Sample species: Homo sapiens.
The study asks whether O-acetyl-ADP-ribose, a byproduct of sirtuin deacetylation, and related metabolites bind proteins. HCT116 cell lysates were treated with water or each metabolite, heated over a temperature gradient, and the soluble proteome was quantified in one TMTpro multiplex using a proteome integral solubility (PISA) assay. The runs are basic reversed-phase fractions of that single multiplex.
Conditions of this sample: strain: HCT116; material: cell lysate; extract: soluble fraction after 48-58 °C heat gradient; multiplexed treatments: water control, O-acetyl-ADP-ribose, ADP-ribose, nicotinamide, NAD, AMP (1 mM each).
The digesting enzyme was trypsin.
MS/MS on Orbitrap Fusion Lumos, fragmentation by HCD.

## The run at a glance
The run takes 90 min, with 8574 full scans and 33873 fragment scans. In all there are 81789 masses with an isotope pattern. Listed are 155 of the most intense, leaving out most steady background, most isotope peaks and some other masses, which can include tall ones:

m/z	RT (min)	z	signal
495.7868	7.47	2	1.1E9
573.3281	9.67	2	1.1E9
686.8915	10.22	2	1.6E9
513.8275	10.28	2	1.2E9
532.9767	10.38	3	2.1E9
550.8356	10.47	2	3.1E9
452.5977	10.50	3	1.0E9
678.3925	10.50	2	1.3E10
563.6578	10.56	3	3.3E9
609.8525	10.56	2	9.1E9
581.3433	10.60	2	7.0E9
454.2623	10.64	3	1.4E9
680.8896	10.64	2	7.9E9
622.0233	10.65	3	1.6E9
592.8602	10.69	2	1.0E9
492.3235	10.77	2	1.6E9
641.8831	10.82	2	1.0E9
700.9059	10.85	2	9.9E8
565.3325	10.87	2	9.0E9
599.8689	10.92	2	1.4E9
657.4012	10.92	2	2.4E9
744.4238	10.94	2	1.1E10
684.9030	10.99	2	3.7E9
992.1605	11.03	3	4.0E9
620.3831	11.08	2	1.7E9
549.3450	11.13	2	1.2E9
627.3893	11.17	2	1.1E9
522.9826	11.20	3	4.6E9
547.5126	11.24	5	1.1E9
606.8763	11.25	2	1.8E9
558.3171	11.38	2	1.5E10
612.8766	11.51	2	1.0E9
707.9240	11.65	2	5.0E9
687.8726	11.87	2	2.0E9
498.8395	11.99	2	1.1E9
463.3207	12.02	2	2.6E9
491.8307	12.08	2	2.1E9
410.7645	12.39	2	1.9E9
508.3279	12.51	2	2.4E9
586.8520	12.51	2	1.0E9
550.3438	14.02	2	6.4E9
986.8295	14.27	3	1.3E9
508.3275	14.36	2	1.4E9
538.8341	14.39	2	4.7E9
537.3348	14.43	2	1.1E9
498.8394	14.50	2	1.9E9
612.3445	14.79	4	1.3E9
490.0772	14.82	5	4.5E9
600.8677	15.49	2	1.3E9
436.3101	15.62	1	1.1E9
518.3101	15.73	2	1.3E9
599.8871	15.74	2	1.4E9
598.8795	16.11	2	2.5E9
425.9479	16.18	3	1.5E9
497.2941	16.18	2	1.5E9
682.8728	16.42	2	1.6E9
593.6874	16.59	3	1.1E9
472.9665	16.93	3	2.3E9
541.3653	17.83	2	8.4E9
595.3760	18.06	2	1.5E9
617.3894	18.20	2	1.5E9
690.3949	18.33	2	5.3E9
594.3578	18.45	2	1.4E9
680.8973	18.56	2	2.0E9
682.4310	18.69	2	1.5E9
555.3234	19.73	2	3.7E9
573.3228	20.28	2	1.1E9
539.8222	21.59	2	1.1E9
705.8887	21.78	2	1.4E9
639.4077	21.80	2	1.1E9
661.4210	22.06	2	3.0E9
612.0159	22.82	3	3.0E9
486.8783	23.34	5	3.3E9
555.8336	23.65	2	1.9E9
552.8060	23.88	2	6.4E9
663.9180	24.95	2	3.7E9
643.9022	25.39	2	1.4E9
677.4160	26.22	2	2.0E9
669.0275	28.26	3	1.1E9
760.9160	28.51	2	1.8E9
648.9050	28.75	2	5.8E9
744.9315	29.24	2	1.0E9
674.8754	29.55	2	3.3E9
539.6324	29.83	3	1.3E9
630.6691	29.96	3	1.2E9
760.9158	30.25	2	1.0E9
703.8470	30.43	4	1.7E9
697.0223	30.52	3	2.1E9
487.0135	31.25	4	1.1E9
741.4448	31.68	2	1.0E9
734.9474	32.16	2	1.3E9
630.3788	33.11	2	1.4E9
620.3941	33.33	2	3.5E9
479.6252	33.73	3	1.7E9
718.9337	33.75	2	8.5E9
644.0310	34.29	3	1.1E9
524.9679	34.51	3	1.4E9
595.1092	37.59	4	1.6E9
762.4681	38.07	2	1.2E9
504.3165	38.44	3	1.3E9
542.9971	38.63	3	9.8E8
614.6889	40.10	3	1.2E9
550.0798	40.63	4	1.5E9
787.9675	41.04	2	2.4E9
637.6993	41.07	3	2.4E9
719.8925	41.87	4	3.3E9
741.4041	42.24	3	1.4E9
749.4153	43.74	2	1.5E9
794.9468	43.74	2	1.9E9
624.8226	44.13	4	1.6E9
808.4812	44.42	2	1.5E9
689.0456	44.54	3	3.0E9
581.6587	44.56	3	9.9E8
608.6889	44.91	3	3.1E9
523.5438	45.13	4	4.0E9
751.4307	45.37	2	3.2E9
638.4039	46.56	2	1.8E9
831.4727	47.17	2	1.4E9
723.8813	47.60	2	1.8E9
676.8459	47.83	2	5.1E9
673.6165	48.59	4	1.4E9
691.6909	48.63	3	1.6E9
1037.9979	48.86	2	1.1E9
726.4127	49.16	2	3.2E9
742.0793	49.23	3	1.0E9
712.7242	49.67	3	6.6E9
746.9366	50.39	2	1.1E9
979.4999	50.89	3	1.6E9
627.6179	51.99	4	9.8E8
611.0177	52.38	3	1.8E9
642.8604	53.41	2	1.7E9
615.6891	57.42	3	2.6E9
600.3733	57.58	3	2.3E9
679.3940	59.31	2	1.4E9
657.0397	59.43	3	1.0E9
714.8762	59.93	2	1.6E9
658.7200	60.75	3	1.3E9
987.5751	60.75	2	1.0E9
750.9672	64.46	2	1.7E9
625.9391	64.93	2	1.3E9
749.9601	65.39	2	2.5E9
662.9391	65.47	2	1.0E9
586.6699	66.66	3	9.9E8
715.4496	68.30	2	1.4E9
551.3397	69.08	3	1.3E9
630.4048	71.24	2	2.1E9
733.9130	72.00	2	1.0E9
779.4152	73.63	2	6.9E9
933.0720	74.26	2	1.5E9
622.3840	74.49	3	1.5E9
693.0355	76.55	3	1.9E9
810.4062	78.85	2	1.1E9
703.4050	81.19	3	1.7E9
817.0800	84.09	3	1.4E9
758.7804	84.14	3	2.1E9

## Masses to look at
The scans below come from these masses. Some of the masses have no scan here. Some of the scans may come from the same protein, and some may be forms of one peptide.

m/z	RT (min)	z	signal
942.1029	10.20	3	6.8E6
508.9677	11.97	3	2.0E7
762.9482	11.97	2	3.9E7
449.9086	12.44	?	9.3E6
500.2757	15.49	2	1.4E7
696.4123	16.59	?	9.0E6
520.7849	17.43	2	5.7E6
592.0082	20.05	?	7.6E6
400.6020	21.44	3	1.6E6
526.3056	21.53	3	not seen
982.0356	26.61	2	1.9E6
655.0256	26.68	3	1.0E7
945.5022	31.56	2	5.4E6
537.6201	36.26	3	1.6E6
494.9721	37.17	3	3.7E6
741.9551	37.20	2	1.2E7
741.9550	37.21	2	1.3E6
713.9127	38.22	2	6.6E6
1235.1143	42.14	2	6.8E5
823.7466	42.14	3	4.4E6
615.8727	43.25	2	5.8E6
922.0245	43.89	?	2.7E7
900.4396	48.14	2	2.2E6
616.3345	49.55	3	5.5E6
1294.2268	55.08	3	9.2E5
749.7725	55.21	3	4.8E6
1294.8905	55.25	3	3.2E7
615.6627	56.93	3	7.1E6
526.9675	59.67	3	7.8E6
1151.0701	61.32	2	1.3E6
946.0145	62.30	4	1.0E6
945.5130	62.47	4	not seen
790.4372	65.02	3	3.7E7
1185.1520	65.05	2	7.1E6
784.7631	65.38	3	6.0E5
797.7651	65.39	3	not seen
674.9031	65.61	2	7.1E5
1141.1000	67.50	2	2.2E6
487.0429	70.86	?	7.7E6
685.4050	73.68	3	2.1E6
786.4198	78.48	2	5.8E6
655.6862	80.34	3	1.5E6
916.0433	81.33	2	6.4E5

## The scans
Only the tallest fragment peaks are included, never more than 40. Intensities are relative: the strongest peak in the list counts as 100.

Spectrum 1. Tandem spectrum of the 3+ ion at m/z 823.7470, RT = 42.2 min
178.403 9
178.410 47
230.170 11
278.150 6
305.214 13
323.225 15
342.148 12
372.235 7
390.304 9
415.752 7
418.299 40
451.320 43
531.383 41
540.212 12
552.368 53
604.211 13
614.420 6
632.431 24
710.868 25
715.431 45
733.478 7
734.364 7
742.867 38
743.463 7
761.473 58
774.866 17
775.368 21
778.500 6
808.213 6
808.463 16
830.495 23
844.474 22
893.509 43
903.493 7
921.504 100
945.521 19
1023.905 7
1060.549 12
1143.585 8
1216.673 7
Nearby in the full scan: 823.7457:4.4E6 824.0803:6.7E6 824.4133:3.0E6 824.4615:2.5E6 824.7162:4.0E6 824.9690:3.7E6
Likeliest peptide: (tmtpro)-LLTEC(cam)PPM(ox)M(ox)DTEYTK(tmtpro) (prob. 99%)
Source protein: Exportin-2 (CSE1L, P55060)
Labelled peaks: b5+ at 921.504; b4+ at 761.473; y2+ at 552.368; y3+ at 715.431; a5+ at 893.509; y1+ at 451.320; b2+ at 531.383; b1+ at 418.299; y10-CH4SO++ at 742.867; b3+ at 632.431; y4+ at 844.474; y10++ iso1 at 775.368; y5+ at 945.521; y10++ at 774.866; cleaved tag at 305.214; internal PPM(ox)M(ox)D at 604.211; internal PPM(ox) at 342.148; y6+ at 1060.549; a1+ at 390.304; y7-CH4SO+ at 1143.585; b4-H2O+ at 743.463; a4+ at 733.478; b5-H2O+ at 903.493; b3-H2O+ at 614.420

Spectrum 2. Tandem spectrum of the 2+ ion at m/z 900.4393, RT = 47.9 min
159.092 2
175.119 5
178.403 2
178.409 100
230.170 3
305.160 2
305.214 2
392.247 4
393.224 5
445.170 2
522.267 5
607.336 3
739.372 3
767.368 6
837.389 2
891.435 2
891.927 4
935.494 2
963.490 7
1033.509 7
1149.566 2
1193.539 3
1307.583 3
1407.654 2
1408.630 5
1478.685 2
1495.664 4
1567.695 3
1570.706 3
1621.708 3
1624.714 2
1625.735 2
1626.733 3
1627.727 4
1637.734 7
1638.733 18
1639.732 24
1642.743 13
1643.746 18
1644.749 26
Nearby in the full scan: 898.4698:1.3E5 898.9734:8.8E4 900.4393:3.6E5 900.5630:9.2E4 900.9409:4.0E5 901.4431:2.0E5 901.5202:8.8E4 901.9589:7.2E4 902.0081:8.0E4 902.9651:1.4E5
Likeliest peptide: (tmtpro)-STNC(cam)PVWEEAFR (prob. 99%)
Source protein: Extended synaptotagmin-1 (ESYT1, Q9BSJ8)
Labelled peaks: b6+ at 963.490; y8+ at 1033.509; b4+ at 767.368; y1+ at 175.119; y4+ at 522.267; y3+ at 393.224; y11+ at 1408.630; parent-NH3++ at 891.927; b1+ at 392.247; y9+ at 1193.539; b3+ at 607.336; a4+ at 739.372; y10+ at 1307.583; y6+ at 837.389; cleaved tag at 305.214; parent-H2O++ at 891.435; b9+ at 1407.654; y2-NH3+ at 305.160; imm W at 159.092; b7+ at 1149.566; internal WEE at 445.170; a6+ at 935.494; b10+ at 1478.685

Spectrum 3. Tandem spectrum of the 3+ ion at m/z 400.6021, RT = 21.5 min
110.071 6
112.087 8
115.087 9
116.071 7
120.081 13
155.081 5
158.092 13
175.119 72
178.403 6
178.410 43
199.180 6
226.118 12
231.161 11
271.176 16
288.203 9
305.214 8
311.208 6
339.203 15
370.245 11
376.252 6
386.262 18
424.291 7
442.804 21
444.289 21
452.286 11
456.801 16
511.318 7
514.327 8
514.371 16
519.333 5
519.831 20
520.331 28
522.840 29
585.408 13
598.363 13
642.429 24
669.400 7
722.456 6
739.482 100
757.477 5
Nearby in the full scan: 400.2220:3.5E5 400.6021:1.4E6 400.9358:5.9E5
Likeliest peptide: (tmtpro)-RPGALLLR (prob. 99%)
Source protein: Tapasin (TAPBP, O15533)
Labelled peaks: y7+ at 739.482; y1+ at 175.119; y6+ at 642.429; b6++ at 456.801; y2-NH3+ at 271.176; y4+ at 514.371; internal PGAL at 339.203; b3-NH3+ at 598.363; y1-NH3+ at 158.092; y5+ at 585.408; internal PGA at 226.118; b1++ at 231.161; internal PGALL at 452.286; y7++ at 370.245; y2+ at 288.203; imm R-NH3 at 112.087; cleaved tag at 305.214; b4-NH3+ at 669.400; y7-NH3+ at 722.456; internal PG at 155.081

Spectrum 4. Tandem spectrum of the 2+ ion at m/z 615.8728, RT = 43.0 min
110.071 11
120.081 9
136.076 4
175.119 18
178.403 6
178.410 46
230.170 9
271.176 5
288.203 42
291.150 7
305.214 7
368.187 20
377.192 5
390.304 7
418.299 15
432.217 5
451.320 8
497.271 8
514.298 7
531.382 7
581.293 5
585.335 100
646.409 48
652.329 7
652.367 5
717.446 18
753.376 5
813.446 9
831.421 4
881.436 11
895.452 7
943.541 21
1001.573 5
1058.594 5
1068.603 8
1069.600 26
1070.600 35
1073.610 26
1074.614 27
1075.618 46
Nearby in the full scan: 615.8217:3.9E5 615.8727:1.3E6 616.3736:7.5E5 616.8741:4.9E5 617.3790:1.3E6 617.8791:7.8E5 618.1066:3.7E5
Likeliest peptide: (tmtpro)-ILDAPEIR (prob. 99%)
Source protein: Cell division cycle protein 20 homolog (CDC20, Q12834)
Labelled peaks: y5+ at 585.335; b3+ at 646.409; y2+ at 288.203; b6+ at 943.541; y1+ at 175.119; b4+ at 717.446; b1+ at 418.299; y7+ at 813.446; y4-NH3+ at 497.271; y4+ at 514.298; cleaved tag at 305.214; a1+ at 390.304; b2+ at 531.382; y2-NH3+ at 271.176

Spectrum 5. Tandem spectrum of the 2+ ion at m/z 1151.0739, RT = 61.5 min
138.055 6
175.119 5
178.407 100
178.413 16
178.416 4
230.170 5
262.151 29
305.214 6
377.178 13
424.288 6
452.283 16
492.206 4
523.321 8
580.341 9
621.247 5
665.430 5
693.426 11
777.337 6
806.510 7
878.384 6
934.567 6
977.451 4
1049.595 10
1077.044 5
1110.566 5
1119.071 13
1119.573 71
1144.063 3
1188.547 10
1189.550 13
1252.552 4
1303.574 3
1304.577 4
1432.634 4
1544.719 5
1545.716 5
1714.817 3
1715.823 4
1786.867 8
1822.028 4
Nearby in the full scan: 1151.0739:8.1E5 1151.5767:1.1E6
Likeliest peptide: (tmtpro)-FAGLLQDM(ox)QVTGVEDDSR (prob. 99%)
Source protein: Protein CLEC16A (CLEC16A, Q2KHT3)
Labelled peaks: y2+ at 262.151; b1+ at 452.283; y3+ at 377.178; parent-CH4SO++ at 1119.071; y11-CH4SO+ iso1 at 1189.550; b4+ at 693.426; y11-CH4SO+ at 1188.547; b7+ at 1049.595; b3+ at 580.341; b2+ at 523.321; b5+ at 806.510; y8+ at 878.384; a1+ at 424.288; b6+ at 934.567; cleaved tag at 305.214; y7+ at 777.337; y1+ at 175.119; a4+ at 665.430; y14-CH4SO+ iso1 at 1545.716; y14-CH4SO+ at 1544.719; y5+ at 621.247; y12-CH4SO+ iso1 at 1304.577; y16-CH4SO+ iso1 at 1715.823; y4+ at 492.206; y11+ at 1252.552; y9+ at 977.451; y16-CH4SO+ at 1714.817; y12-CH4SO+ at 1303.574

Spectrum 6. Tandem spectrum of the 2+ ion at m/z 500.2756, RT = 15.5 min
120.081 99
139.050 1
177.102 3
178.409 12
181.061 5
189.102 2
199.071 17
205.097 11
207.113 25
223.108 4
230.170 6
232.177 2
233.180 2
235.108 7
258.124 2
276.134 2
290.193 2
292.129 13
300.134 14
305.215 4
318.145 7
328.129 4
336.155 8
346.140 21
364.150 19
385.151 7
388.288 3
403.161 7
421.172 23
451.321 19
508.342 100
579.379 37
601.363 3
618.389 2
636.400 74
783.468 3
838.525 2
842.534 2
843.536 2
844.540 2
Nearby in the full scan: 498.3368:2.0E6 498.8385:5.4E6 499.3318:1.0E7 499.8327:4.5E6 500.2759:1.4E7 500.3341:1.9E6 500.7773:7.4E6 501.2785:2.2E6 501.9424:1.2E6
Likeliest peptide: (ac)-SSFGAGK(tmtpro) (prob. 99%)
Source protein: Echinoderm microtubule-associated protein-like 2 (EML2, O95834)
Labelled peaks: y2+ at 508.342; imm F at 120.081; y4+ at 636.400; y3+ at 579.379; internal SF-CO at 207.113; b4+ at 421.172; b3-H2O+ at 346.140; b3+ at 364.150; y1+ at 451.321; b2-H2O+ at 199.071; internal SFG at 292.129; internal FG at 205.097; a3+ at 336.155; b4-H2O+ at 403.161; internal SF at 235.108; cleaved tag at 305.215; internal FG-CO at 177.102; y5+ at 783.468; y4-H2O+ at 618.389; internal FGA at 276.134

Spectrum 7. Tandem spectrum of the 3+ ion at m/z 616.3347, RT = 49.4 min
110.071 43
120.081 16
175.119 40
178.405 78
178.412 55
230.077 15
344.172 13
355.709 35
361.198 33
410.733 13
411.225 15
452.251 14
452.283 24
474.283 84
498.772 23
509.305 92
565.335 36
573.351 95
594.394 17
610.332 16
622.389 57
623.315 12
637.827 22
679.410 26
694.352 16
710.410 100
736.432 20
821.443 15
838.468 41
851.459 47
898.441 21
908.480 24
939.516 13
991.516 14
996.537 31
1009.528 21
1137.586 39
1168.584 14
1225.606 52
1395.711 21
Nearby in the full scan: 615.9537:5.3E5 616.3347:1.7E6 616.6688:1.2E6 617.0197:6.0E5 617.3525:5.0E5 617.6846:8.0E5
Likeliest peptide: (tmtpro)-FGIGGDGTQHVLWR (prob. 99%)
Source protein: Platelet-activating factor acetylhydrolase IB subunit alpha1 (PAFAH1B3, Q15102)
Labelled peaks: y5+ at 710.410; y4+ at 573.351; b2+ at 509.305; y3+ at 474.283; b3+ at 622.389; y11+ at 1225.606; b6+ at 851.459; imm H at 110.071; y6+ at 838.468; y1+ at 175.119; b9+ at 1137.586; y5++ at 355.709; y2+ at 361.198; y8+ at 996.537; b4+ at 679.410; b7+ at 908.480; b1+ at 452.283; y8++ at 498.772; b10++ at 637.827; b8+ at 1009.528; y13+ at 1395.711; b5+ at 736.432; a3+ at 594.394; imm F at 120.081; parent-H2O+++ at 610.332; y6-NH3++ at 411.225; y6-NH3+ at 821.443; internal GGD at 230.077; b8-H2O+ at 991.516; y10+ at 1168.584; y2-NH3+ at 344.172; y7+ at 939.516

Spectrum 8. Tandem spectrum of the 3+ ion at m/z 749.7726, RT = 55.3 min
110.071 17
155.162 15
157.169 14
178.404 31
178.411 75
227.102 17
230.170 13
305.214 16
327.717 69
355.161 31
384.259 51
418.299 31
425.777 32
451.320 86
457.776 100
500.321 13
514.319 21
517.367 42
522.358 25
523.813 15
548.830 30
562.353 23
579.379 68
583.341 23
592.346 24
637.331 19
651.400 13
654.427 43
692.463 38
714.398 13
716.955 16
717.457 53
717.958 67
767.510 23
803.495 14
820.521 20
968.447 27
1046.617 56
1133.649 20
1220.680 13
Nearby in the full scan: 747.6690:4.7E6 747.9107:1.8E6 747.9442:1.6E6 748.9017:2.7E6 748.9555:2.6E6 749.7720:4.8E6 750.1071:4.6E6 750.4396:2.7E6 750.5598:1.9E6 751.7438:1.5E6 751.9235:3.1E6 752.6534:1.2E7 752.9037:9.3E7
Likeliest peptide: (tmtpro)-IVHLM(ox)LSSPEQIQK(tmtpro) (prob. 99%)
Source protein: Exportin-2 (CSE1L, P55060)
Labelled peaks: b5++ at 457.776; y1+ at 451.320; b3++ at 327.717; y2+ at 579.379; y6+ at 1046.617; b4++ at 384.259; b3+ at 654.427; b2+ at 517.367; y3+ at 692.463; internal PEQ at 355.161; b1+ at 418.299; b7-H2O++ at 548.830; b8-H2O++ at 592.346; y2-NH3+ at 562.353; b4+ at 767.510; b6++ at 514.319; y4+ at 820.521; y7+ at 1133.649; internal PE at 227.102; imm H at 110.071; cleaved tag at 305.214; y6++ at 523.813; y4-NH3+ at 803.495; y8+ at 1220.680; b10++ at 714.398

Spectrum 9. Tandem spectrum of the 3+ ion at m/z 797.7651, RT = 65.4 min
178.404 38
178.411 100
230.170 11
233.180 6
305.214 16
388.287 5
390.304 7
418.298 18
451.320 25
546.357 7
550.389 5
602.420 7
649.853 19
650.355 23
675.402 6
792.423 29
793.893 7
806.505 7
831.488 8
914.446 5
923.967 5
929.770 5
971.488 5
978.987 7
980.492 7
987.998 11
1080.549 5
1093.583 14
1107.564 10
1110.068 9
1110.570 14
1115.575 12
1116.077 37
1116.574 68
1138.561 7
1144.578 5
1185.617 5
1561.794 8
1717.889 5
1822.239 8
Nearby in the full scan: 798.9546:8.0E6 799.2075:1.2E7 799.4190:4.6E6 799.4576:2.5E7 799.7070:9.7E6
Likeliest peptide: (tmtpro)-IQEGVFDINNEANGIK(tmtpro) with a sodium ion in place of a proton (+21.982 Da) (unlocalised) (prob. 90%)
Source protein: Ras-related protein Rab-2A (RAB2A, P61019)
Labelled peaks: y1+ at 451.320; y9++ iso1 at 650.355; y9++ at 649.853; b1+ at 418.298; cleaved tag at 305.214; b7+ at 1093.583; b5+ at 831.488; a1+ at 390.304; b2+ at 546.357; y5+ at 806.505; y15-NH3++ at 978.987; b3+ at 675.402; y8+ at 1185.617

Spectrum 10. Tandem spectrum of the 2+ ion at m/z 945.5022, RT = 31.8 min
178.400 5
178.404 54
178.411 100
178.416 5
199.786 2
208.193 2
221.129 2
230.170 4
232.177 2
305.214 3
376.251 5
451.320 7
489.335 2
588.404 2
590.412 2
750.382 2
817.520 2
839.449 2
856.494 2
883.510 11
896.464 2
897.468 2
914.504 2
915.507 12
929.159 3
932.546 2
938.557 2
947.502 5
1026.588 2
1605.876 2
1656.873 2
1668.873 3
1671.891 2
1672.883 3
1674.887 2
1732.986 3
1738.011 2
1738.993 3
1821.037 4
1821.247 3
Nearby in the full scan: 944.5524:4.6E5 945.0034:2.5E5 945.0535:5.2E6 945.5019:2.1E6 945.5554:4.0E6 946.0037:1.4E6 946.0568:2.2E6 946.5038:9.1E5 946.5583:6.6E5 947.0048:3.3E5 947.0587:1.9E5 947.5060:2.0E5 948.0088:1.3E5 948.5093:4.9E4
Likeliest peptide: not identified

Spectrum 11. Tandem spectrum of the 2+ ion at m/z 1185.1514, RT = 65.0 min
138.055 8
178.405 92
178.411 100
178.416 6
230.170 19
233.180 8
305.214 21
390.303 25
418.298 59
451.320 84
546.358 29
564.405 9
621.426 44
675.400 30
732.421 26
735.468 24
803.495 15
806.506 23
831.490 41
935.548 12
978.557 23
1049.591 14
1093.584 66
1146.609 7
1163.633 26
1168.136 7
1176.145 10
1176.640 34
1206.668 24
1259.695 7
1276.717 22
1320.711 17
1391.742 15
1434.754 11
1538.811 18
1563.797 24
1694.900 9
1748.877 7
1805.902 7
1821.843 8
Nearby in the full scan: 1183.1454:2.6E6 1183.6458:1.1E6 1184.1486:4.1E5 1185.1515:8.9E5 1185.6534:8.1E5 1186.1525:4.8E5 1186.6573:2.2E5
Against scan 9, this peptide measures about 21.99 Da lighter. Recurring here: that scan's b1+, b2+, b3+, b5+, b7+, y1+ and y5+. Shifted by that mass: scan 9's y8+ to 1163.633.
Likeliest peptide: (tmtpro)-IQEGVFDINNEANGIK(tmtpro) (prob. 99%)
Source protein: Ras-related protein Rab-2A (RAB2A, P61019)
Labelled peaks: y1+ at 451.320; b7+ at 1093.584; b1+ at 418.298; y3+ at 621.426; b5+ at 831.490; parent-NH3++ at 1176.640; b3+ at 675.400; b2+ at 546.358; b4+ at 732.421; y8+ at 1163.633; a1+ at 390.303; b8+ at 1206.668; y4+ at 735.468; b11+ at 1563.797; y5+ at 806.506; b6+ at 978.557; y9+ at 1276.717; cleaved tag at 305.214; y11+ at 1538.811; b9+ at 1320.711; y10+ at 1391.742; a5+ at 803.495; y7+ at 1049.591; y6+ at 935.548; b10+ at 1434.754; parent-H2O++ at 1176.145; y2+ at 564.405; y13+ at 1694.900; b14+ at 1805.902; b13+ at 1748.877; y8-NH3+ at 1146.609; y9-NH3+ at 1259.695

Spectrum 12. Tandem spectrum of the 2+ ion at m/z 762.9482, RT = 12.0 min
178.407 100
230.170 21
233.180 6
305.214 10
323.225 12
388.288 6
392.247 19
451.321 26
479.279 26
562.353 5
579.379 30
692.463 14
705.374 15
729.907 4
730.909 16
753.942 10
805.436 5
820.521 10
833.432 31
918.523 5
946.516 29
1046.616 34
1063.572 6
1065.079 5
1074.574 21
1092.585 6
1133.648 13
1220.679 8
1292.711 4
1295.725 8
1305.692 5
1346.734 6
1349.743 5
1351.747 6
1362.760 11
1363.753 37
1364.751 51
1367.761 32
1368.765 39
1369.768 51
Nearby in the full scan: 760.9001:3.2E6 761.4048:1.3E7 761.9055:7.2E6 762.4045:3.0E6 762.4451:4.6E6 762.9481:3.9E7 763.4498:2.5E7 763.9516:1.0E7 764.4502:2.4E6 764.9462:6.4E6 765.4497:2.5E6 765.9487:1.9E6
Against scan 8, this peptide measures about 722.41 Da lighter. Shared peaks include scan 8's y1+, y2+, y3+, y4+, y6+ and y7+.
Likeliest peptide: (tmtpro)-SSPEQIQK(tmtpro) (prob. 99%)
Source protein: Exportin-2 (CSE1L, P55060)
Labelled peaks: y6+ at 1046.616; b5+ at 833.432; y2+ at 579.379; b6+ at 946.516; b2+ at 479.279; y1+ at 451.321; b7+ at 1074.574; b1+ at 392.247; b4+ at 705.374; y3+ at 692.463; y7+ at 1133.648; parent-H2O++ at 753.942; cleaved tag at 305.214; y4+ at 820.521; a5+ at 805.436; y2-NH3+ at 562.353; a6+ at 918.523

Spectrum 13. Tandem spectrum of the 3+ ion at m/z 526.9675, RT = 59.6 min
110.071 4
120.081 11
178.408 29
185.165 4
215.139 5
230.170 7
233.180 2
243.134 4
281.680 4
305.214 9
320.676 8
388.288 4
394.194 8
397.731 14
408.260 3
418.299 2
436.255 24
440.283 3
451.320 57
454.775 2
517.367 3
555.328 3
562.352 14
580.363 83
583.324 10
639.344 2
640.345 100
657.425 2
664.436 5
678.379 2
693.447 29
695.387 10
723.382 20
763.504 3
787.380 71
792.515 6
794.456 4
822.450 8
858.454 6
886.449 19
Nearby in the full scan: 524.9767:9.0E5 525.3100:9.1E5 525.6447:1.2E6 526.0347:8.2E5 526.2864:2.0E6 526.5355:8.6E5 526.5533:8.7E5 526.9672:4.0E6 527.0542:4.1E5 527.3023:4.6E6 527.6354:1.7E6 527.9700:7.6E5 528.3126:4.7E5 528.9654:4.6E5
Likeliest peptide: (tmtpro)-MFGM(ox)VLEK(tmtpro) (prob. 99%)
Source protein: Exportin-2 (CSE1L, P55060)
Labelled peaks: b3+ at 640.345; y2+ at 580.363; b4+ at 787.380; y1+ at 451.320; y3+ at 693.447; b1+ at 436.255; b4-CH4SO+ at 723.382; b5+ at 886.449; y2-H2O+ at 562.352; imm F at 120.081; b2+ at 583.324; cleaved tag at 305.214; b5-CH4SO+ at 822.450; a5+ at 858.454; y4+ at 792.515; internal LE-CO at 215.139; y2-H2O++ at 281.680; internal LE at 243.134; a1+ at 408.260; a2+ at 555.328

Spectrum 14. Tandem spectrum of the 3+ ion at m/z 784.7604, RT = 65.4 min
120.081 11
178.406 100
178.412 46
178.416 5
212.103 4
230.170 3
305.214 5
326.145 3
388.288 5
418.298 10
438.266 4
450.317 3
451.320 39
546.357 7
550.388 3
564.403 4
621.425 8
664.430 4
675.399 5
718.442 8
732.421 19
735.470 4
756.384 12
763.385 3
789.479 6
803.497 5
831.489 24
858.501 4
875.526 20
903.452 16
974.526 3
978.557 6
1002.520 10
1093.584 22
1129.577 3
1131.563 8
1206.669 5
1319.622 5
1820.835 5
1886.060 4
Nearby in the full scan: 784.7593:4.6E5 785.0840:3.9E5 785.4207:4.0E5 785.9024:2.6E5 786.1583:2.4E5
Likeliest peptide: (tmtpro)-IQEGVFDINNEAN(-nh3)GIK(tmtpro) (prob. 25%); alternatively (tmtpro)-IQEGVFDIN(-nh3)NEANGIK(tmtpro) (prob. 20%); alternatively (tmtpro)-IQEGVFDINN(-nh3)EANGIK(tmtpro) (prob. 20%); alternatively something unlisted (prob. 35%)
Localization is not certain.
Source protein: Ras-related protein Rab-2A (RAB2A, P61019), if the peptide is right
Labelled peaks (first sequence): y1+ at 451.320; b5+ at 831.489; b7+ at 1093.584; b4+ at 732.421; imm F at 120.081; b1+ at 418.298; y4+ at 718.442; y3+ at 621.425; b2+ at 546.357; b6+ at 978.557; y5+ at 789.479; cleaved tag at 305.214; b3+ at 675.399; b8+ at 1206.669; a5+ at 803.497; y2+ at 564.403; y8-NH3+ at 1129.577

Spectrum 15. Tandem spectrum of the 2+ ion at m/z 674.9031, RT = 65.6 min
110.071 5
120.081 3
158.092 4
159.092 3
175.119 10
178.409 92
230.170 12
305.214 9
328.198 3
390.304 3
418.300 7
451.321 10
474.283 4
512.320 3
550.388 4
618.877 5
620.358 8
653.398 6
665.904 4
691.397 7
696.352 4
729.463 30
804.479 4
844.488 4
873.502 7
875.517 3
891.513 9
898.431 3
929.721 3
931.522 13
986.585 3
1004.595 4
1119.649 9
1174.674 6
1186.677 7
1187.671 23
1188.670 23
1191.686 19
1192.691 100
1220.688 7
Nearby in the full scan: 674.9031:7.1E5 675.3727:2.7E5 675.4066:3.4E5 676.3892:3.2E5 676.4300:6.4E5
Likeliest peptide: (tmtpro)-LSDAISIIGR (prob. 90%)
Source protein: Exportin-2 (CSE1L, P55060)
Labelled peaks: y7+ at 729.463; y9+ at 931.522; y1+ at 175.119; cleaved tag at 305.214; b6+ at 891.513; b3+ at 620.358; b4+ at 691.397; b1+ at 418.300; b6-H2O+ at 873.502; b7+ at 1004.595; parent-H2O++ at 665.904; b5+ at 804.479; y1-NH3+ at 158.092; y8+ at 844.488; b7-H2O+ at 986.585; a1+ at 390.304; y3-NH3+ at 328.198

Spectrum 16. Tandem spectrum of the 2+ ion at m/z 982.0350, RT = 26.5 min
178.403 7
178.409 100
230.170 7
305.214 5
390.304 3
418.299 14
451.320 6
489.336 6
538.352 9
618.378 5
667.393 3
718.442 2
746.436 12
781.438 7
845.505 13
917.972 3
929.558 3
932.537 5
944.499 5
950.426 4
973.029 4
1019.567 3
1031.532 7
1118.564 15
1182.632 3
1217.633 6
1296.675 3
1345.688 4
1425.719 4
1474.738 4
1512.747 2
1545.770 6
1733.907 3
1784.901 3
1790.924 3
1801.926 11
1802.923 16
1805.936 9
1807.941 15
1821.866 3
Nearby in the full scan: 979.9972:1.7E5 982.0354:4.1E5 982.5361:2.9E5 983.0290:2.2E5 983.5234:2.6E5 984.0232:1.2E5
Likeliest peptide: (tmtpro)-LAEQVSSYNESK(tmtpro) (prob. 99%)
Source protein: GPALPP motifs-containing protein 1 (GPALPP1, Q8IXQ4)
Labelled peaks: y7+ at 1118.564; b1+ at 418.299; b5+ at 845.505; b4+ at 746.436; y2+ at 538.352; y4+ at 781.438; y6+ at 1031.532; y11+ at 1545.770; y1+ at 451.320; b2+ at 489.336; y8+ at 1217.633; y5+ at 944.499; cleaved tag at 305.214; b3+ at 618.378; b6+ at 932.537; y10+ at 1474.738; parent-H2O++ at 973.029; y9+ at 1345.688; b10+ at 1425.719; b7+ at 1019.567; a1+ at 390.304; b9+ at 1296.675; b8+ at 1182.632; y3+ at 667.393; b11+ at 1512.747; a4+ at 718.442

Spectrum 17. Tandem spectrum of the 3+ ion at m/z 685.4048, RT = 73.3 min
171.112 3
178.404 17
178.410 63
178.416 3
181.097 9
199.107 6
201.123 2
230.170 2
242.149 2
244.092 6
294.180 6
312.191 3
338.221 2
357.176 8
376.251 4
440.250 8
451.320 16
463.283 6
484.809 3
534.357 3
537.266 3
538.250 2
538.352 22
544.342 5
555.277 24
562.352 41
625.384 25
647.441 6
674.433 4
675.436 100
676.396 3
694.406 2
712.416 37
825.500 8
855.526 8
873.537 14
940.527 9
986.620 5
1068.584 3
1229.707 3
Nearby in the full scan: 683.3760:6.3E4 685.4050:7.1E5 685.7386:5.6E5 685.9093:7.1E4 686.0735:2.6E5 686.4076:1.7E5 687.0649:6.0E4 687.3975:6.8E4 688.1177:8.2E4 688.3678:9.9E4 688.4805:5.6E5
Likeliest peptide: (tmtpro)-ASVIPTLQDLSSSK(tmtpro) (prob. 99%)
Source protein: Nuclear receptor coactivator 6 (NCOA6, Q14686)
Labelled peaks: b4+ at 675.436; b3+ at 562.352; y4+ at 712.416; y3+ at 625.384; internal PTLQD at 555.277; y2+ at 538.352; y1+ at 451.320; b6+ at 873.537; internal PT-H2O at 181.097; y6+ at 940.527; y5+ at 825.500; internal PTLQ at 440.250; internal LQD at 357.176; b6-H2O+ at 855.526; internal PT at 199.107; internal IPT-H2O at 294.180; internal QD at 244.092; b2+ at 463.283; a4+ at 647.441; b7+ at 986.620; b3-H2O+ at 544.342; b1+ at 376.251; internal IPT at 312.191; y7+ at 1068.584; a3+ at 534.357; internal PT-CO at 171.112; b9+ at 1229.707; y4-H2O+ at 694.406; internal LS at 201.123; internal LQ at 242.149

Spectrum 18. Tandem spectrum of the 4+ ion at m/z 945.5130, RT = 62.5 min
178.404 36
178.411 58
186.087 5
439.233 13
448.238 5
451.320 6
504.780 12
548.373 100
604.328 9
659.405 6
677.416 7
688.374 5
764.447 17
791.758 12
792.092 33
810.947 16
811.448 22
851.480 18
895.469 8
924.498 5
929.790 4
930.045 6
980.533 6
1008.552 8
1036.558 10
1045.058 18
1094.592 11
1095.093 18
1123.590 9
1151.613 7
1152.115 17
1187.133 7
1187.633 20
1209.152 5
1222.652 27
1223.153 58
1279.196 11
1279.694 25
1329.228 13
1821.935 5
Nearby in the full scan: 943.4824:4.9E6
Likeliest peptide: (tmtpro)-ETSTTALQASVARPELEVNAAIVSGQSSEPK(tmtpro) (prob. 99%)
Source protein: Nuclear receptor coactivator 6 (NCOA6, Q14686)
Labelled peaks: y2+ at 548.373; y9+ at 1222.652; b22++ iso1 at 1279.694; b13++ iso1 at 811.448; b20++ iso1 at 1187.633; b17++ at 1045.058; b18++ iso1 at 1095.093; y5+ at 851.480; y4+ at 764.447; b19++ iso1 at 1152.115; b13++ at 810.947; b22++ at 1279.196; b18++ at 1094.592; y7+ at 1036.558; b3-H2O+ at 604.328; y8+ at 1123.590; b7+ at 1008.552; b6+ at 895.469; b20++ at 1187.133; b19++ at 1151.613; y3+ at 677.416; y1+ at 451.320; b16++ at 980.533; y3-H2O+ at 659.405; internal NA at 186.087; y24+++ at 924.498

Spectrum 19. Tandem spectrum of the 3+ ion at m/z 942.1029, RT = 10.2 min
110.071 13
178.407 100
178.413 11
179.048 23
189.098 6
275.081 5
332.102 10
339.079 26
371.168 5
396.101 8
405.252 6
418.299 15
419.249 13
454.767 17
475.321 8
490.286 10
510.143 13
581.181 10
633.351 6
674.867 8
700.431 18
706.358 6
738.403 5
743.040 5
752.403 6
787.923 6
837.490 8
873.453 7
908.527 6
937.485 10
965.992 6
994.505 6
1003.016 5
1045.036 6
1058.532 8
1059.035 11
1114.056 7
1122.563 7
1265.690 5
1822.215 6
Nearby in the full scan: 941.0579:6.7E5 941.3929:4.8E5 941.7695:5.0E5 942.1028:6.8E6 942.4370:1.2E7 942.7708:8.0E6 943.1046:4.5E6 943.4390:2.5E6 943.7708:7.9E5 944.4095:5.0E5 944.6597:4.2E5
Likeliest peptide: (tmtpro)-IGPQHAATNATHAGNQGGQQAGGGC(cam)C(cam) (prob. 99%)
Source protein: Ras-related protein Rab-2A (RAB2A, P61019)
Labelled peaks: y2+ at 339.079; y1+ at 179.048; b4+ at 700.431; b6++ at 454.767; b1+ at 418.299; b5++ at 419.249; imm H at 110.071; y5+ at 510.143; b19++ iso1 at 1059.035; y6+ at 581.181; b16++ at 937.485; internal GGGC(cam) at 332.102; b7++ at 490.286; b11-H2O++ at 674.867; y3+ at 396.101; b5+ at 837.490; b19++ at 1058.532; b2+ at 475.321; b20++ at 1122.563; b15++ at 873.453; b20-NH3++ at 1114.056; b13++ at 787.923; b17++ at 965.992; b12++ at 752.403; b10++ at 633.351; b6+ at 908.527; b18++ at 994.505; internal AGNQ at 371.168; internal GGC(cam) at 275.081; b10+ at 1265.690

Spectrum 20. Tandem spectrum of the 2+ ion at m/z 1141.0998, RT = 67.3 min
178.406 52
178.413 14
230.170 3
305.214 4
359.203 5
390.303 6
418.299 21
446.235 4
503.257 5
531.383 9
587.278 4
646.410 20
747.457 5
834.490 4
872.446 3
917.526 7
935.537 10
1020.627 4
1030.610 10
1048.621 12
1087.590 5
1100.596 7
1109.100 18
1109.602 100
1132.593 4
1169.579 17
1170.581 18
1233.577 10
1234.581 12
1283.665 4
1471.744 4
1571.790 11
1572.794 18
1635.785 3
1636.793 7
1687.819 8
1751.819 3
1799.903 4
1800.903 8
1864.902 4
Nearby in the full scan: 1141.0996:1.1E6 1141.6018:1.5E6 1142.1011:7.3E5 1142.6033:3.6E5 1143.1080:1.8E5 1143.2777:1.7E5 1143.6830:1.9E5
Likeliest peptide: (tmtpro)-LLDTSTIPAEELTM(ox)SPSR (prob. 95%)
Source protein: STE20-related kinase adapter protein alpha (STRADA, Q7RTN6)
Labelled peaks: b1+ at 418.299; b3+ at 646.410; parent-CH4SO++ at 1109.100; y15-CH4SO+ iso1 at 1572.794; y11-CH4SO+ iso1 at 1170.581; y11-CH4SO+ at 1169.579; y11+ iso1 at 1234.581; b7+ at 1048.621; y15-CH4SO+ at 1571.790; b6+ at 935.537; b7-H2O+ at 1030.610; y11+ at 1233.577; b2+ at 531.383; b6-H2O+ at 917.526; a1+ at 390.303; y3+ at 359.203; b4+ at 747.457; parent-NH3++ at 1132.593; y4+ at 446.235; cleaved tag at 305.214; b5+ at 834.490; a7+ at 1020.627; y17-CH4SO+ at 1799.903; y8-CH4SO+ at 872.446; y15+ at 1635.785

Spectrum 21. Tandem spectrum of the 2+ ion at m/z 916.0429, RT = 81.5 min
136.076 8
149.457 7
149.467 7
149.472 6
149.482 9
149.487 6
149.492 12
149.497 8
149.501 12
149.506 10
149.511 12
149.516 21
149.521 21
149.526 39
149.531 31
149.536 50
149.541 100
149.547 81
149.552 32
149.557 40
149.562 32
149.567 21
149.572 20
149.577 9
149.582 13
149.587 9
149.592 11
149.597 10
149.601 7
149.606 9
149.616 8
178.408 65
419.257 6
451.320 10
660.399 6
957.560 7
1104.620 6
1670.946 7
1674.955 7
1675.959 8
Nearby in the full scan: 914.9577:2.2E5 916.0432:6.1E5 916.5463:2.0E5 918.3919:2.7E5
Likeliest peptide: (tmtpro)-NLQTLTEYLK(tmtpro) (prob. 65%); alternatively something unlisted (prob. 35%)
Source protein: Exportin-2 (CSE1L, P55060), if the peptide is right
Labelled peaks: y1+ at 451.320; imm Y at 136.076; y5+ at 957.560; b3+ at 660.399; b7+ at 1104.620; b1+ at 419.257

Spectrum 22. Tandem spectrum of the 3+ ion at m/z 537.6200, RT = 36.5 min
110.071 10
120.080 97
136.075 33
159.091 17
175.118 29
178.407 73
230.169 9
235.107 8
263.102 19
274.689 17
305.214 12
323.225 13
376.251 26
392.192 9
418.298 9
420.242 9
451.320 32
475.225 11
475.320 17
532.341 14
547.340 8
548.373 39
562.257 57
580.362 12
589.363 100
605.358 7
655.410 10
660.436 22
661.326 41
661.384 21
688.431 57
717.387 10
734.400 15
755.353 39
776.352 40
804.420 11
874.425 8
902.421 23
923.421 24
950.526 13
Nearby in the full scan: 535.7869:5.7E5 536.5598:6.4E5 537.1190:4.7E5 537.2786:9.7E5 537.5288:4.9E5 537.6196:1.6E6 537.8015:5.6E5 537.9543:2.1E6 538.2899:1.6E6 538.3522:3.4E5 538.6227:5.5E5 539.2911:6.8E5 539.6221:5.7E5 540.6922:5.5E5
Likeliest peptide: (tmtpro)-AVGGVFDVSNADR (prob. 99%)
Source protein: Creatine kinase B-type (CKB, P12277)
Labelled peaks: b4+ at 589.363; imm F at 120.080; b5+ at 688.431; y5+ at 562.257; y6+ at 661.326; y7+ at 776.352; y1+ at 175.118; b1+ at 376.251; y8+ at 923.421; a5+ at 660.436; internal FD at 263.102; b2+ at 475.320; b3+ at 532.341; b7+ at 950.526; cleaved tag at 305.214; y4+ at 475.225; internal FD-CO at 235.107

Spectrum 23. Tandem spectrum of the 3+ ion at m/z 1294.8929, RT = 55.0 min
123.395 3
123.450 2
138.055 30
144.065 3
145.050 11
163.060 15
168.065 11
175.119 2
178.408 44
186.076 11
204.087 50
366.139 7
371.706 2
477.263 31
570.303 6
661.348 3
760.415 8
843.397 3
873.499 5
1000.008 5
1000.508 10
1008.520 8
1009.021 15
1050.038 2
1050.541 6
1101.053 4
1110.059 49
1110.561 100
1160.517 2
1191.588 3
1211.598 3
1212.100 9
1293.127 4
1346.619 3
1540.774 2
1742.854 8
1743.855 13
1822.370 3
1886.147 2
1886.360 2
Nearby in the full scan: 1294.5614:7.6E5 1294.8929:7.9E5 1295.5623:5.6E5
Likeliest peptide: (tmtpro)-GDPSVISVN(HexNAc2Hex9)GTDFTFR with an M+2 precursor (prob. 90%)
Source protein: Cell surface hyaluronidase CEMIP2 (CEMIP2, Q9UHN6)
Labelled peaks: Y1++ iso1 at 1110.561; oxonium HexNAc at 204.087; Y1++ at 1110.059; b2+ at 477.263; oxonium HexNAc fragment at 138.055; Y0++ iso1 at 1009.021; oxonium HexNAc-2H2O at 168.065; oxonium HexNAc-H2O at 186.076; Y2++ iso1 at 1212.100; Y0++ at 1008.520; b5+ at 760.415; oxonium HexHexNAc at 366.139; y4+ at 570.303; b6+ at 873.499; Y2++ at 1211.598; b4+ at 661.348; y7+ at 843.397; oxonium HexNAc fragment at 144.065; y1+ at 175.119

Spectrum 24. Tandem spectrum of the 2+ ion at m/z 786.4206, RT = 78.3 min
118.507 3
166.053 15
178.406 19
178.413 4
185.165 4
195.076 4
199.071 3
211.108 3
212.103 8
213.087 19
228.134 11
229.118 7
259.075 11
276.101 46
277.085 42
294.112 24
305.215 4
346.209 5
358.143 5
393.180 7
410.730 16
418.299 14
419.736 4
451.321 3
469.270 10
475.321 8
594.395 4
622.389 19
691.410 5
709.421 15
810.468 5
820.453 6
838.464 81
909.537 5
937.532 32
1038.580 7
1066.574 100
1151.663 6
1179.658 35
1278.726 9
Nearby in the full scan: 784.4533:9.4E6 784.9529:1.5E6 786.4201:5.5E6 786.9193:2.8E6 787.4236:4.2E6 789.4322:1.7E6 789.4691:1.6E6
Likeliest peptide: (tmtpro)-LGFSEVELVQM(ox) (prob. 99%)
Source protein: Creatine kinase B-type (CKB, P12277)
Labelled peaks: b7+ at 1066.574; b5+ at 838.464; y2-H2O+ at 276.101; y2-NH3+ at 277.085; b8+ at 1179.658; b6+ at 937.532; y2+ at 294.112; b3+ at 622.389; b4+ at 709.421; y1+ at 166.053; b1+ at 418.299; internal VQ at 228.134; b9+ at 1278.726; b2+ at 475.321; internal EV at 229.118; a7+ at 1038.580; y3+ at 393.180; b5-H2O+ at 820.453; a8+ at 1151.663; a6+ at 909.537; a5+ at 810.468; b4-H2O+ at 691.410; a3+ at 594.395; cleaved tag at 305.215; internal EV-H2O at 211.108

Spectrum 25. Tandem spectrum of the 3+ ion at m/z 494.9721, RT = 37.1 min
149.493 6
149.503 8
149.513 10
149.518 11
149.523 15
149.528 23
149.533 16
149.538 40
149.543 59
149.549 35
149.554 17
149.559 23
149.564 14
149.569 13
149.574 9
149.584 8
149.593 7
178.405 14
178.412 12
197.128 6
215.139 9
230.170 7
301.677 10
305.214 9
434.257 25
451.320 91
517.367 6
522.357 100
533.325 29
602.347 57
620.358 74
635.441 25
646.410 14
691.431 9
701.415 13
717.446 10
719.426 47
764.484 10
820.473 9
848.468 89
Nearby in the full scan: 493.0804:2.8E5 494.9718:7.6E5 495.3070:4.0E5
Likeliest peptide: (tmtpro)-EVSVELAK(tmtpro) (prob. 99%)
Source protein: Telomere length regulation protein TEL2 homolog (TELO2, Q9Y4R8)
Labelled peaks: y2+ at 522.357; y1+ at 451.320; b5+ at 848.468; b3+ at 620.358; b3-H2O+ at 602.347; b4+ at 719.426; b2+ at 533.325; y3+ at 635.441; b1+ at 434.257; b4-H2O+ at 701.415; y4+ at 764.484; cleaved tag at 305.214; a4+ at 691.431; a5+ at 820.473

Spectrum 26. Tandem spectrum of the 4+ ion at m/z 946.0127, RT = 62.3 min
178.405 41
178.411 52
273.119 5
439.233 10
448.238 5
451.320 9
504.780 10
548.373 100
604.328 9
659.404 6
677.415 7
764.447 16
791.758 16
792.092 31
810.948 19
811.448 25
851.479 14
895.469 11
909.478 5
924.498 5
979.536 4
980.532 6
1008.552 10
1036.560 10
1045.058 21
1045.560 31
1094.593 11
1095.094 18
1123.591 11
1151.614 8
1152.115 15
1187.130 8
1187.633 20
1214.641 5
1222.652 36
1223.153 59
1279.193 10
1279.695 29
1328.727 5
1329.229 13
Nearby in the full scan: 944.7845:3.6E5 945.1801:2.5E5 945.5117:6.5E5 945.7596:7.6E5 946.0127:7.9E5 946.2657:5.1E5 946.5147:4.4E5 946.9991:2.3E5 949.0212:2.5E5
Likeliest peptide: (tmtpro)-ETSTTALQASVARPELEVN(deam)AAIVSGQSSEPK(tmtpro) with an M+1 precursor (prob. 55%); alternatively (tmtpro)-ETSTTALQASVARPELEVNAAIVSGQSSEPK(tmtpro) with an M+2 precursor (prob. 35%)
Either deamidation, or the instrument picked a heavier isotope.
Source protein: Nuclear receptor coactivator 6 (NCOA6, Q14686)
Labelled peaks (first sequence): y2+ at 548.373; b21++ at 1223.153; y9+ at 1222.652; b17++ iso1 at 1045.560; b22++ at 1279.695; b13++ iso1 at 811.448; b17++ at 1045.058; b20++ at 1187.633; b13++ at 810.948; b18++ iso1 at 1095.094; y4+ at 764.447; b19++ at 1152.115; y5+ at 851.479; b23++ at 1329.229; b18++ at 1094.593; y8+ at 1123.591; b6+ at 895.469; y7+ at 1036.560; b7+ at 1008.552; b3-H2O+ at 604.328; y1+ at 451.320; y3+ at 677.415; y3-H2O+ at 659.404; b16++ at 980.532; internal SGQ at 273.119; y6+ at 979.536

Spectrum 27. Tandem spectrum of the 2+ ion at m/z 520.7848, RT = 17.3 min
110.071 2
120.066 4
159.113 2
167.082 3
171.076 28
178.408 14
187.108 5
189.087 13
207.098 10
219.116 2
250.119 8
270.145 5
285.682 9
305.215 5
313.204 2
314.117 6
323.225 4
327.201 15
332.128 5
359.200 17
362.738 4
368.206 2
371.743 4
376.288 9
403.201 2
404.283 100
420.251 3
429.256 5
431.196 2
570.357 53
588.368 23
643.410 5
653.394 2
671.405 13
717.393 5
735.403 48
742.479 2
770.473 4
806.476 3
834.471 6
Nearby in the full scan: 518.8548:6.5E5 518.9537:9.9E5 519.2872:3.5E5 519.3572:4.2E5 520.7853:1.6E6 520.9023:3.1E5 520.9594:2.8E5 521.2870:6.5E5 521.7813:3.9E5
Likeliest peptide: (tmtpro)-VPSM(ox)VST (prob. 99%)
Source protein: Exportin-2 (CSE1L, P55060)
Labelled peaks: b1+ at 404.283; b3-H2O+ at 570.357; b4+ at 735.403; b3+ at 588.368; b4-CH4SO+ at 671.405; y2-H2O+ at 189.087; y2+ at 207.098; a1+ at 376.288; b5+ at 834.471; internal PSM(ox)-H2O at 314.117; internal PSM(ox) at 332.128; cleaved tag at 305.215; internal VS at 187.108; b4-H2O+ at 717.393; y1+ at 120.066; b5-CH4SO+ at 770.473; a5+ at 806.476; internal PSM(ox)V at 431.196; internal VS-CO at 159.113

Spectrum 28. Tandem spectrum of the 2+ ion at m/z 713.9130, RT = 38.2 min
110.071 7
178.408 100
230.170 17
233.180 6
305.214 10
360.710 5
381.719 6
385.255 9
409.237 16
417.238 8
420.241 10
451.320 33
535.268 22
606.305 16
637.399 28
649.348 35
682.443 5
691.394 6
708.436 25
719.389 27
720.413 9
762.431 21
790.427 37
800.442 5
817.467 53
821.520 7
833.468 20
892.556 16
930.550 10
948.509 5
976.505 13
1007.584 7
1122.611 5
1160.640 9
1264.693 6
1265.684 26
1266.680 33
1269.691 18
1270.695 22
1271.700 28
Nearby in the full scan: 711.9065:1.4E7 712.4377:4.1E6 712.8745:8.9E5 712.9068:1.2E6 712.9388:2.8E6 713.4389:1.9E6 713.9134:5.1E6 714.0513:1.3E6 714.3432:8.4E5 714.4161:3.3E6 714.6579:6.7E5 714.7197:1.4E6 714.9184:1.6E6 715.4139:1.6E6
Likeliest peptide: (tmtpro)-DDALAWK(tmtpro) (prob. 99%)
Source protein: Pleckstrin homology domain-containing family B member 1 (PLEKHB1, Q9UF11)
Labelled peaks: b5+ at 790.427; y1+ at 451.320; y2+ at 637.399; b4+ at 719.389; y3+ at 708.436; b2+ at 535.268; y5+ at 892.556; b3+ at 606.305; b6+ at 976.505; b1+ at 420.241; cleaved tag at 305.214; y4+ at 821.520; y6+ at 1007.584; a4+ at 691.394; a6+ at 948.509
Probably co-isolated: (tmtpro)-AASDIAM(ox)TELPPTHPIR (3+, m/z 714.05): y3+ at 385.255; b4+ at 649.348; y6+ at 720.413; b5+ at 762.431; y7+ at 817.467; b6+ at 833.468; y8+ at 930.550; y10+ at 1160.640

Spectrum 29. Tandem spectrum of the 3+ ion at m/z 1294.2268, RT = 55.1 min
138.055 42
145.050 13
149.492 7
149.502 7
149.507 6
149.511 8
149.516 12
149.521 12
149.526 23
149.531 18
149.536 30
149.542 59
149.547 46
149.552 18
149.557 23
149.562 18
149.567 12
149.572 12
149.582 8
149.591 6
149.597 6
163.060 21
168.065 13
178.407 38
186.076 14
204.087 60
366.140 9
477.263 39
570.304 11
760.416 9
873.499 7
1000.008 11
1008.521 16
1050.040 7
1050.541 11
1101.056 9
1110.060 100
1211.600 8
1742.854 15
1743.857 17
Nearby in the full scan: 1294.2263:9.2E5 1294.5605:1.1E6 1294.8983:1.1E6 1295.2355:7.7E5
Likeliest peptide: (tmtpro)-GDPSVISVN(HexNAc2Hex9)GTDFTFR (prob. 90%)
Source protein: Cell surface hyaluronidase CEMIP2 (CEMIP2, Q9UHN6)
Labelled peaks: Y1++ at 1110.060; oxonium HexNAc at 204.087; oxonium HexNAc fragment at 138.055; b2+ at 477.263; Y0++ at 1008.521; oxonium HexNAc-H2O at 186.076; oxonium HexNAc-2H2O at 168.065; y4+ at 570.304; b5+ at 760.416; oxonium HexHexNAc at 366.140; Y2++ at 1211.600; b6+ at 873.499

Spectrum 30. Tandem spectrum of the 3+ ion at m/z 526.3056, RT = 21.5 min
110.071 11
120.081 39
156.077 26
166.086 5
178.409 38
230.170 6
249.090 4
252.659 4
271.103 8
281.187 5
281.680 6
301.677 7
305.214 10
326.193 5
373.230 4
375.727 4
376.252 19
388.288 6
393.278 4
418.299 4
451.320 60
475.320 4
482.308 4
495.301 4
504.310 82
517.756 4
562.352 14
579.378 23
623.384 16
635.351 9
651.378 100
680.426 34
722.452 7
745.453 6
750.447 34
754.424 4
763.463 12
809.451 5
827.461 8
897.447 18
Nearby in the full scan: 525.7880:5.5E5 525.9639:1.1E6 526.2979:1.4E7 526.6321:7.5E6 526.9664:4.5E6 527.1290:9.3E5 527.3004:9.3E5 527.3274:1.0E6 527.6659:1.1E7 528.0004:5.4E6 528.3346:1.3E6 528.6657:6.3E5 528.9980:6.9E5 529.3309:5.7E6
Likeliest peptide: (tmtpro)-AQFVM(ox)TQK(tmtpro) (prob. 99%)
Source protein: Telomere length regulation protein TEL2 homolog (TELO2, Q9Y4R8)
Labelled peaks: b3+ at 651.378; b2+ at 504.310; y1+ at 451.320; imm F at 120.081; b4+ at 750.447; y3+ at 680.426; y2+ at 579.378; b1+ at 376.252; a3+ at 623.384; y2-NH3+ at 562.352; y4-CH4SO+ at 763.463; cleaved tag at 305.214; y4+ at 827.461; a4+ at 722.452; y2-NH3++ at 281.680; y4-H2O+ at 809.451; internal M(ox)T at 249.090

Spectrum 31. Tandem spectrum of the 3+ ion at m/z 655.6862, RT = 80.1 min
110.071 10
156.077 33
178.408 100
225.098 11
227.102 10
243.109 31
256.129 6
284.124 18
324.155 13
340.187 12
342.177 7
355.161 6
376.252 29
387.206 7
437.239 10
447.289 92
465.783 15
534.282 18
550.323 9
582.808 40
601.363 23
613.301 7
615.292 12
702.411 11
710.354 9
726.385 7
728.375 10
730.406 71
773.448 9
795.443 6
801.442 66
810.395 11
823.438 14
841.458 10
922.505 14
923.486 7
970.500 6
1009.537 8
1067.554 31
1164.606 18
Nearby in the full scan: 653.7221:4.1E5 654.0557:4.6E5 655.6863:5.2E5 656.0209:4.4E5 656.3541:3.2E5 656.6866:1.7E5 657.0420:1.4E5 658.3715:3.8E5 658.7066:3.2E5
Likeliest peptide: (tmtpro)-AAPGEAPPELLC(cam)LVSH (prob. 99%)
Source protein: Tapasin (TAPBP, O15533)
Labelled peaks: b2+ at 447.289; b5+ at 730.406; b6+ at 801.442; y10++ at 582.808; y1+ at 156.077; y2+ at 243.109; y9+ at 1067.554; b1+ at 376.252; b4+ at 601.363; internal PGE at 284.124; y10+ at 1164.606; y9++ at 534.282; internal PPE at 324.155; y5+ at 615.292; internal PEL at 340.187; y2-H2O+ at 225.098; a5+ at 702.411; y6+ at 728.375; internal PPEL at 437.239; y7+ at 841.458; imm H at 110.071; internal PE at 227.102; internal PPELLC(cam) at 710.354; internal PPELL at 550.323; a6+ at 773.448; y3+ at 342.177; internal LLC(cam) at 387.206; internal PELLC(cam) at 613.301; internal PELLC(cam)L at 726.385; y8+ at 970.500; internal APGE at 355.161

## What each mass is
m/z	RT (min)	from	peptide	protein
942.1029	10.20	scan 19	(tmtpro)-IGPQHAATNATHAGNQGGQQAGGGC(cam)C(cam)	RAB2A
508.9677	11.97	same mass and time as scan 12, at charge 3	(tmtpro)-SSPEQIQK(tmtpro)	CSE1L
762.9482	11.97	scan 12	(tmtpro)-SSPEQIQK(tmtpro)	CSE1L
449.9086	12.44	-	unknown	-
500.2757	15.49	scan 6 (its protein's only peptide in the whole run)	(ac)-SSFGAGK(tmtpro)	EML2 (rests on one peptide)
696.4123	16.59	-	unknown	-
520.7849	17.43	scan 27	(tmtpro)-VPSM(ox)VST	CSE1L
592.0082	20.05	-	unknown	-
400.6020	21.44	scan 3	(tmtpro)-RPGALLLR	TAPBP
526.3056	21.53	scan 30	(tmtpro)-AQFVM(ox)TQK(tmtpro)	TELO2
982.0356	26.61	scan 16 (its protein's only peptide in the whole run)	(tmtpro)-LAEQVSSYNESK(tmtpro)	GPALPP1 (rests on one peptide)
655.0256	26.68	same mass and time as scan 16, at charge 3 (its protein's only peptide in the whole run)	(tmtpro)-LAEQVSSYNESK(tmtpro)	GPALPP1 (rests on one peptide)
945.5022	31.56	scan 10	unknown	-
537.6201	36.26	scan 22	(tmtpro)-AVGGVFDVSNADR	CKB
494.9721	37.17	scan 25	(tmtpro)-EVSVELAK(tmtpro)	TELO2
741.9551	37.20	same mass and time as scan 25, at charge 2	(tmtpro)-EVSVELAK(tmtpro)	TELO2
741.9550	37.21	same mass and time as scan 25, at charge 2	(tmtpro)-EVSVELAK(tmtpro)	TELO2
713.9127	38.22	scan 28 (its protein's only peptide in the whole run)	(tmtpro)-DDALAWK(tmtpro)	PLEKHB1 (rests on one peptide)
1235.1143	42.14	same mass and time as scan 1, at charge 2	(tmtpro)-LLTEC(cam)PPM(ox)M(ox)DTEYTK(tmtpro)	CSE1L
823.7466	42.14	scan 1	(tmtpro)-LLTEC(cam)PPM(ox)M(ox)DTEYTK(tmtpro)	CSE1L
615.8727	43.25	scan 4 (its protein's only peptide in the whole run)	(tmtpro)-ILDAPEIR	CDC20 (rests on one peptide)
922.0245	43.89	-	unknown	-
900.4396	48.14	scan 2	(tmtpro)-STNC(cam)PVWEEAFR	ESYT1
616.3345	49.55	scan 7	(tmtpro)-FGIGGDGTQHVLWR	PAFAH1B3
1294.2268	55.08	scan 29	(tmtpro)-GDPSVISVN(HexNAc2Hex9)GTDFTFR	CEMIP2
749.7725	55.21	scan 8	(tmtpro)-IVHLM(ox)LSSPEQIQK(tmtpro)	CSE1L
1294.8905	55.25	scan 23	(tmtpro)-GDPSVISVN(HexNAc2Hex9)GTDFTFR with an M+2 precursor	CEMIP2
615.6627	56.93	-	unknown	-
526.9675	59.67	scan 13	(tmtpro)-MFGM(ox)VLEK(tmtpro)	CSE1L
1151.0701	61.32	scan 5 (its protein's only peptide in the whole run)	(tmtpro)-FAGLLQDM(ox)QVTGVEDDSR	CLEC16A (rests on one peptide)
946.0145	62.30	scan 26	(tmtpro)-ETSTTALQASVARPELEVN(deam)AAIVSGQSSEPK(tmtpro) with an M+1 precursor (uncertain)	NCOA6
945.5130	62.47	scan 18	(tmtpro)-ETSTTALQASVARPELEVNAAIVSGQSSEPK(tmtpro)	NCOA6
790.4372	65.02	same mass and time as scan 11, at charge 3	(tmtpro)-IQEGVFDINNEANGIK(tmtpro)	RAB2A
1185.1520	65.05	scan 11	(tmtpro)-IQEGVFDINNEANGIK(tmtpro)	RAB2A
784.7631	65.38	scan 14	(tmtpro)-IQEGVFDINNEAN(-nh3)GIK(tmtpro) (only a guess)	RAB2A, if the peptide is right
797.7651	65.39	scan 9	(tmtpro)-IQEGVFDINNEANGIK(tmtpro) plus a sodium ion in place of a proton (+21.982 Da), site not determined	RAB2A
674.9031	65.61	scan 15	(tmtpro)-LSDAISIIGR	CSE1L
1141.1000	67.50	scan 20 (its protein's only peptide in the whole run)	(tmtpro)-LLDTSTIPAEELTM(ox)SPSR	STRADA (rests on one peptide)
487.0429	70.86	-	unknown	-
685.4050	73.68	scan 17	(tmtpro)-ASVIPTLQDLSSSK(tmtpro)	NCOA6
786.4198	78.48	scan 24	(tmtpro)-LGFSEVELVQM(ox)	CKB
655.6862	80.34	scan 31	(tmtpro)-AAPGEAPPELLC(cam)LVSH	TAPBP
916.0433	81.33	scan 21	(tmtpro)-NLQTLTEYLK(tmtpro) (uncertain)	CSE1L, if the peptide is right

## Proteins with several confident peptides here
- Scans 1, 8, 12, 13, 15 and 27: 6 peptides of Exportin-2 (CSE1L, P55060). These scans cover residues 96-109, 111-120, 817-824, 849-863 and 943-949 of its 971 residues. Scan 21 may belong here too.
- Scans 3 and 31: 2 peptides of Tapasin (TAPBP, O15533). These scans cover residues 41-48 and 304-319 of its 448 residues.
- Scans 9, 11 and 19: 2 peptides of Ras-related protein Rab-2A (RAB2A, P61019). These scans cover residues 171-212 of its 212 residues. Scan 14 may belong here too.
- Scans 17, 18 and 26: 2 peptides of Nuclear receptor coactivator 6 (NCOA6, Q14686). These scans cover residues 1528-1541 and 1974-2004 of its 2063 residues.
- Scans 22 and 24: 2 peptides of Creatine kinase B-type (CKB, P12277). These scans cover residues 329-352 of its 381 residues.
- Scans 25 and 30: 2 peptides of Telomere length regulation protein TEL2 homolog (TELO2, Q9Y4R8). These scans cover residues 295-302 and 551-558 of its 837 residues.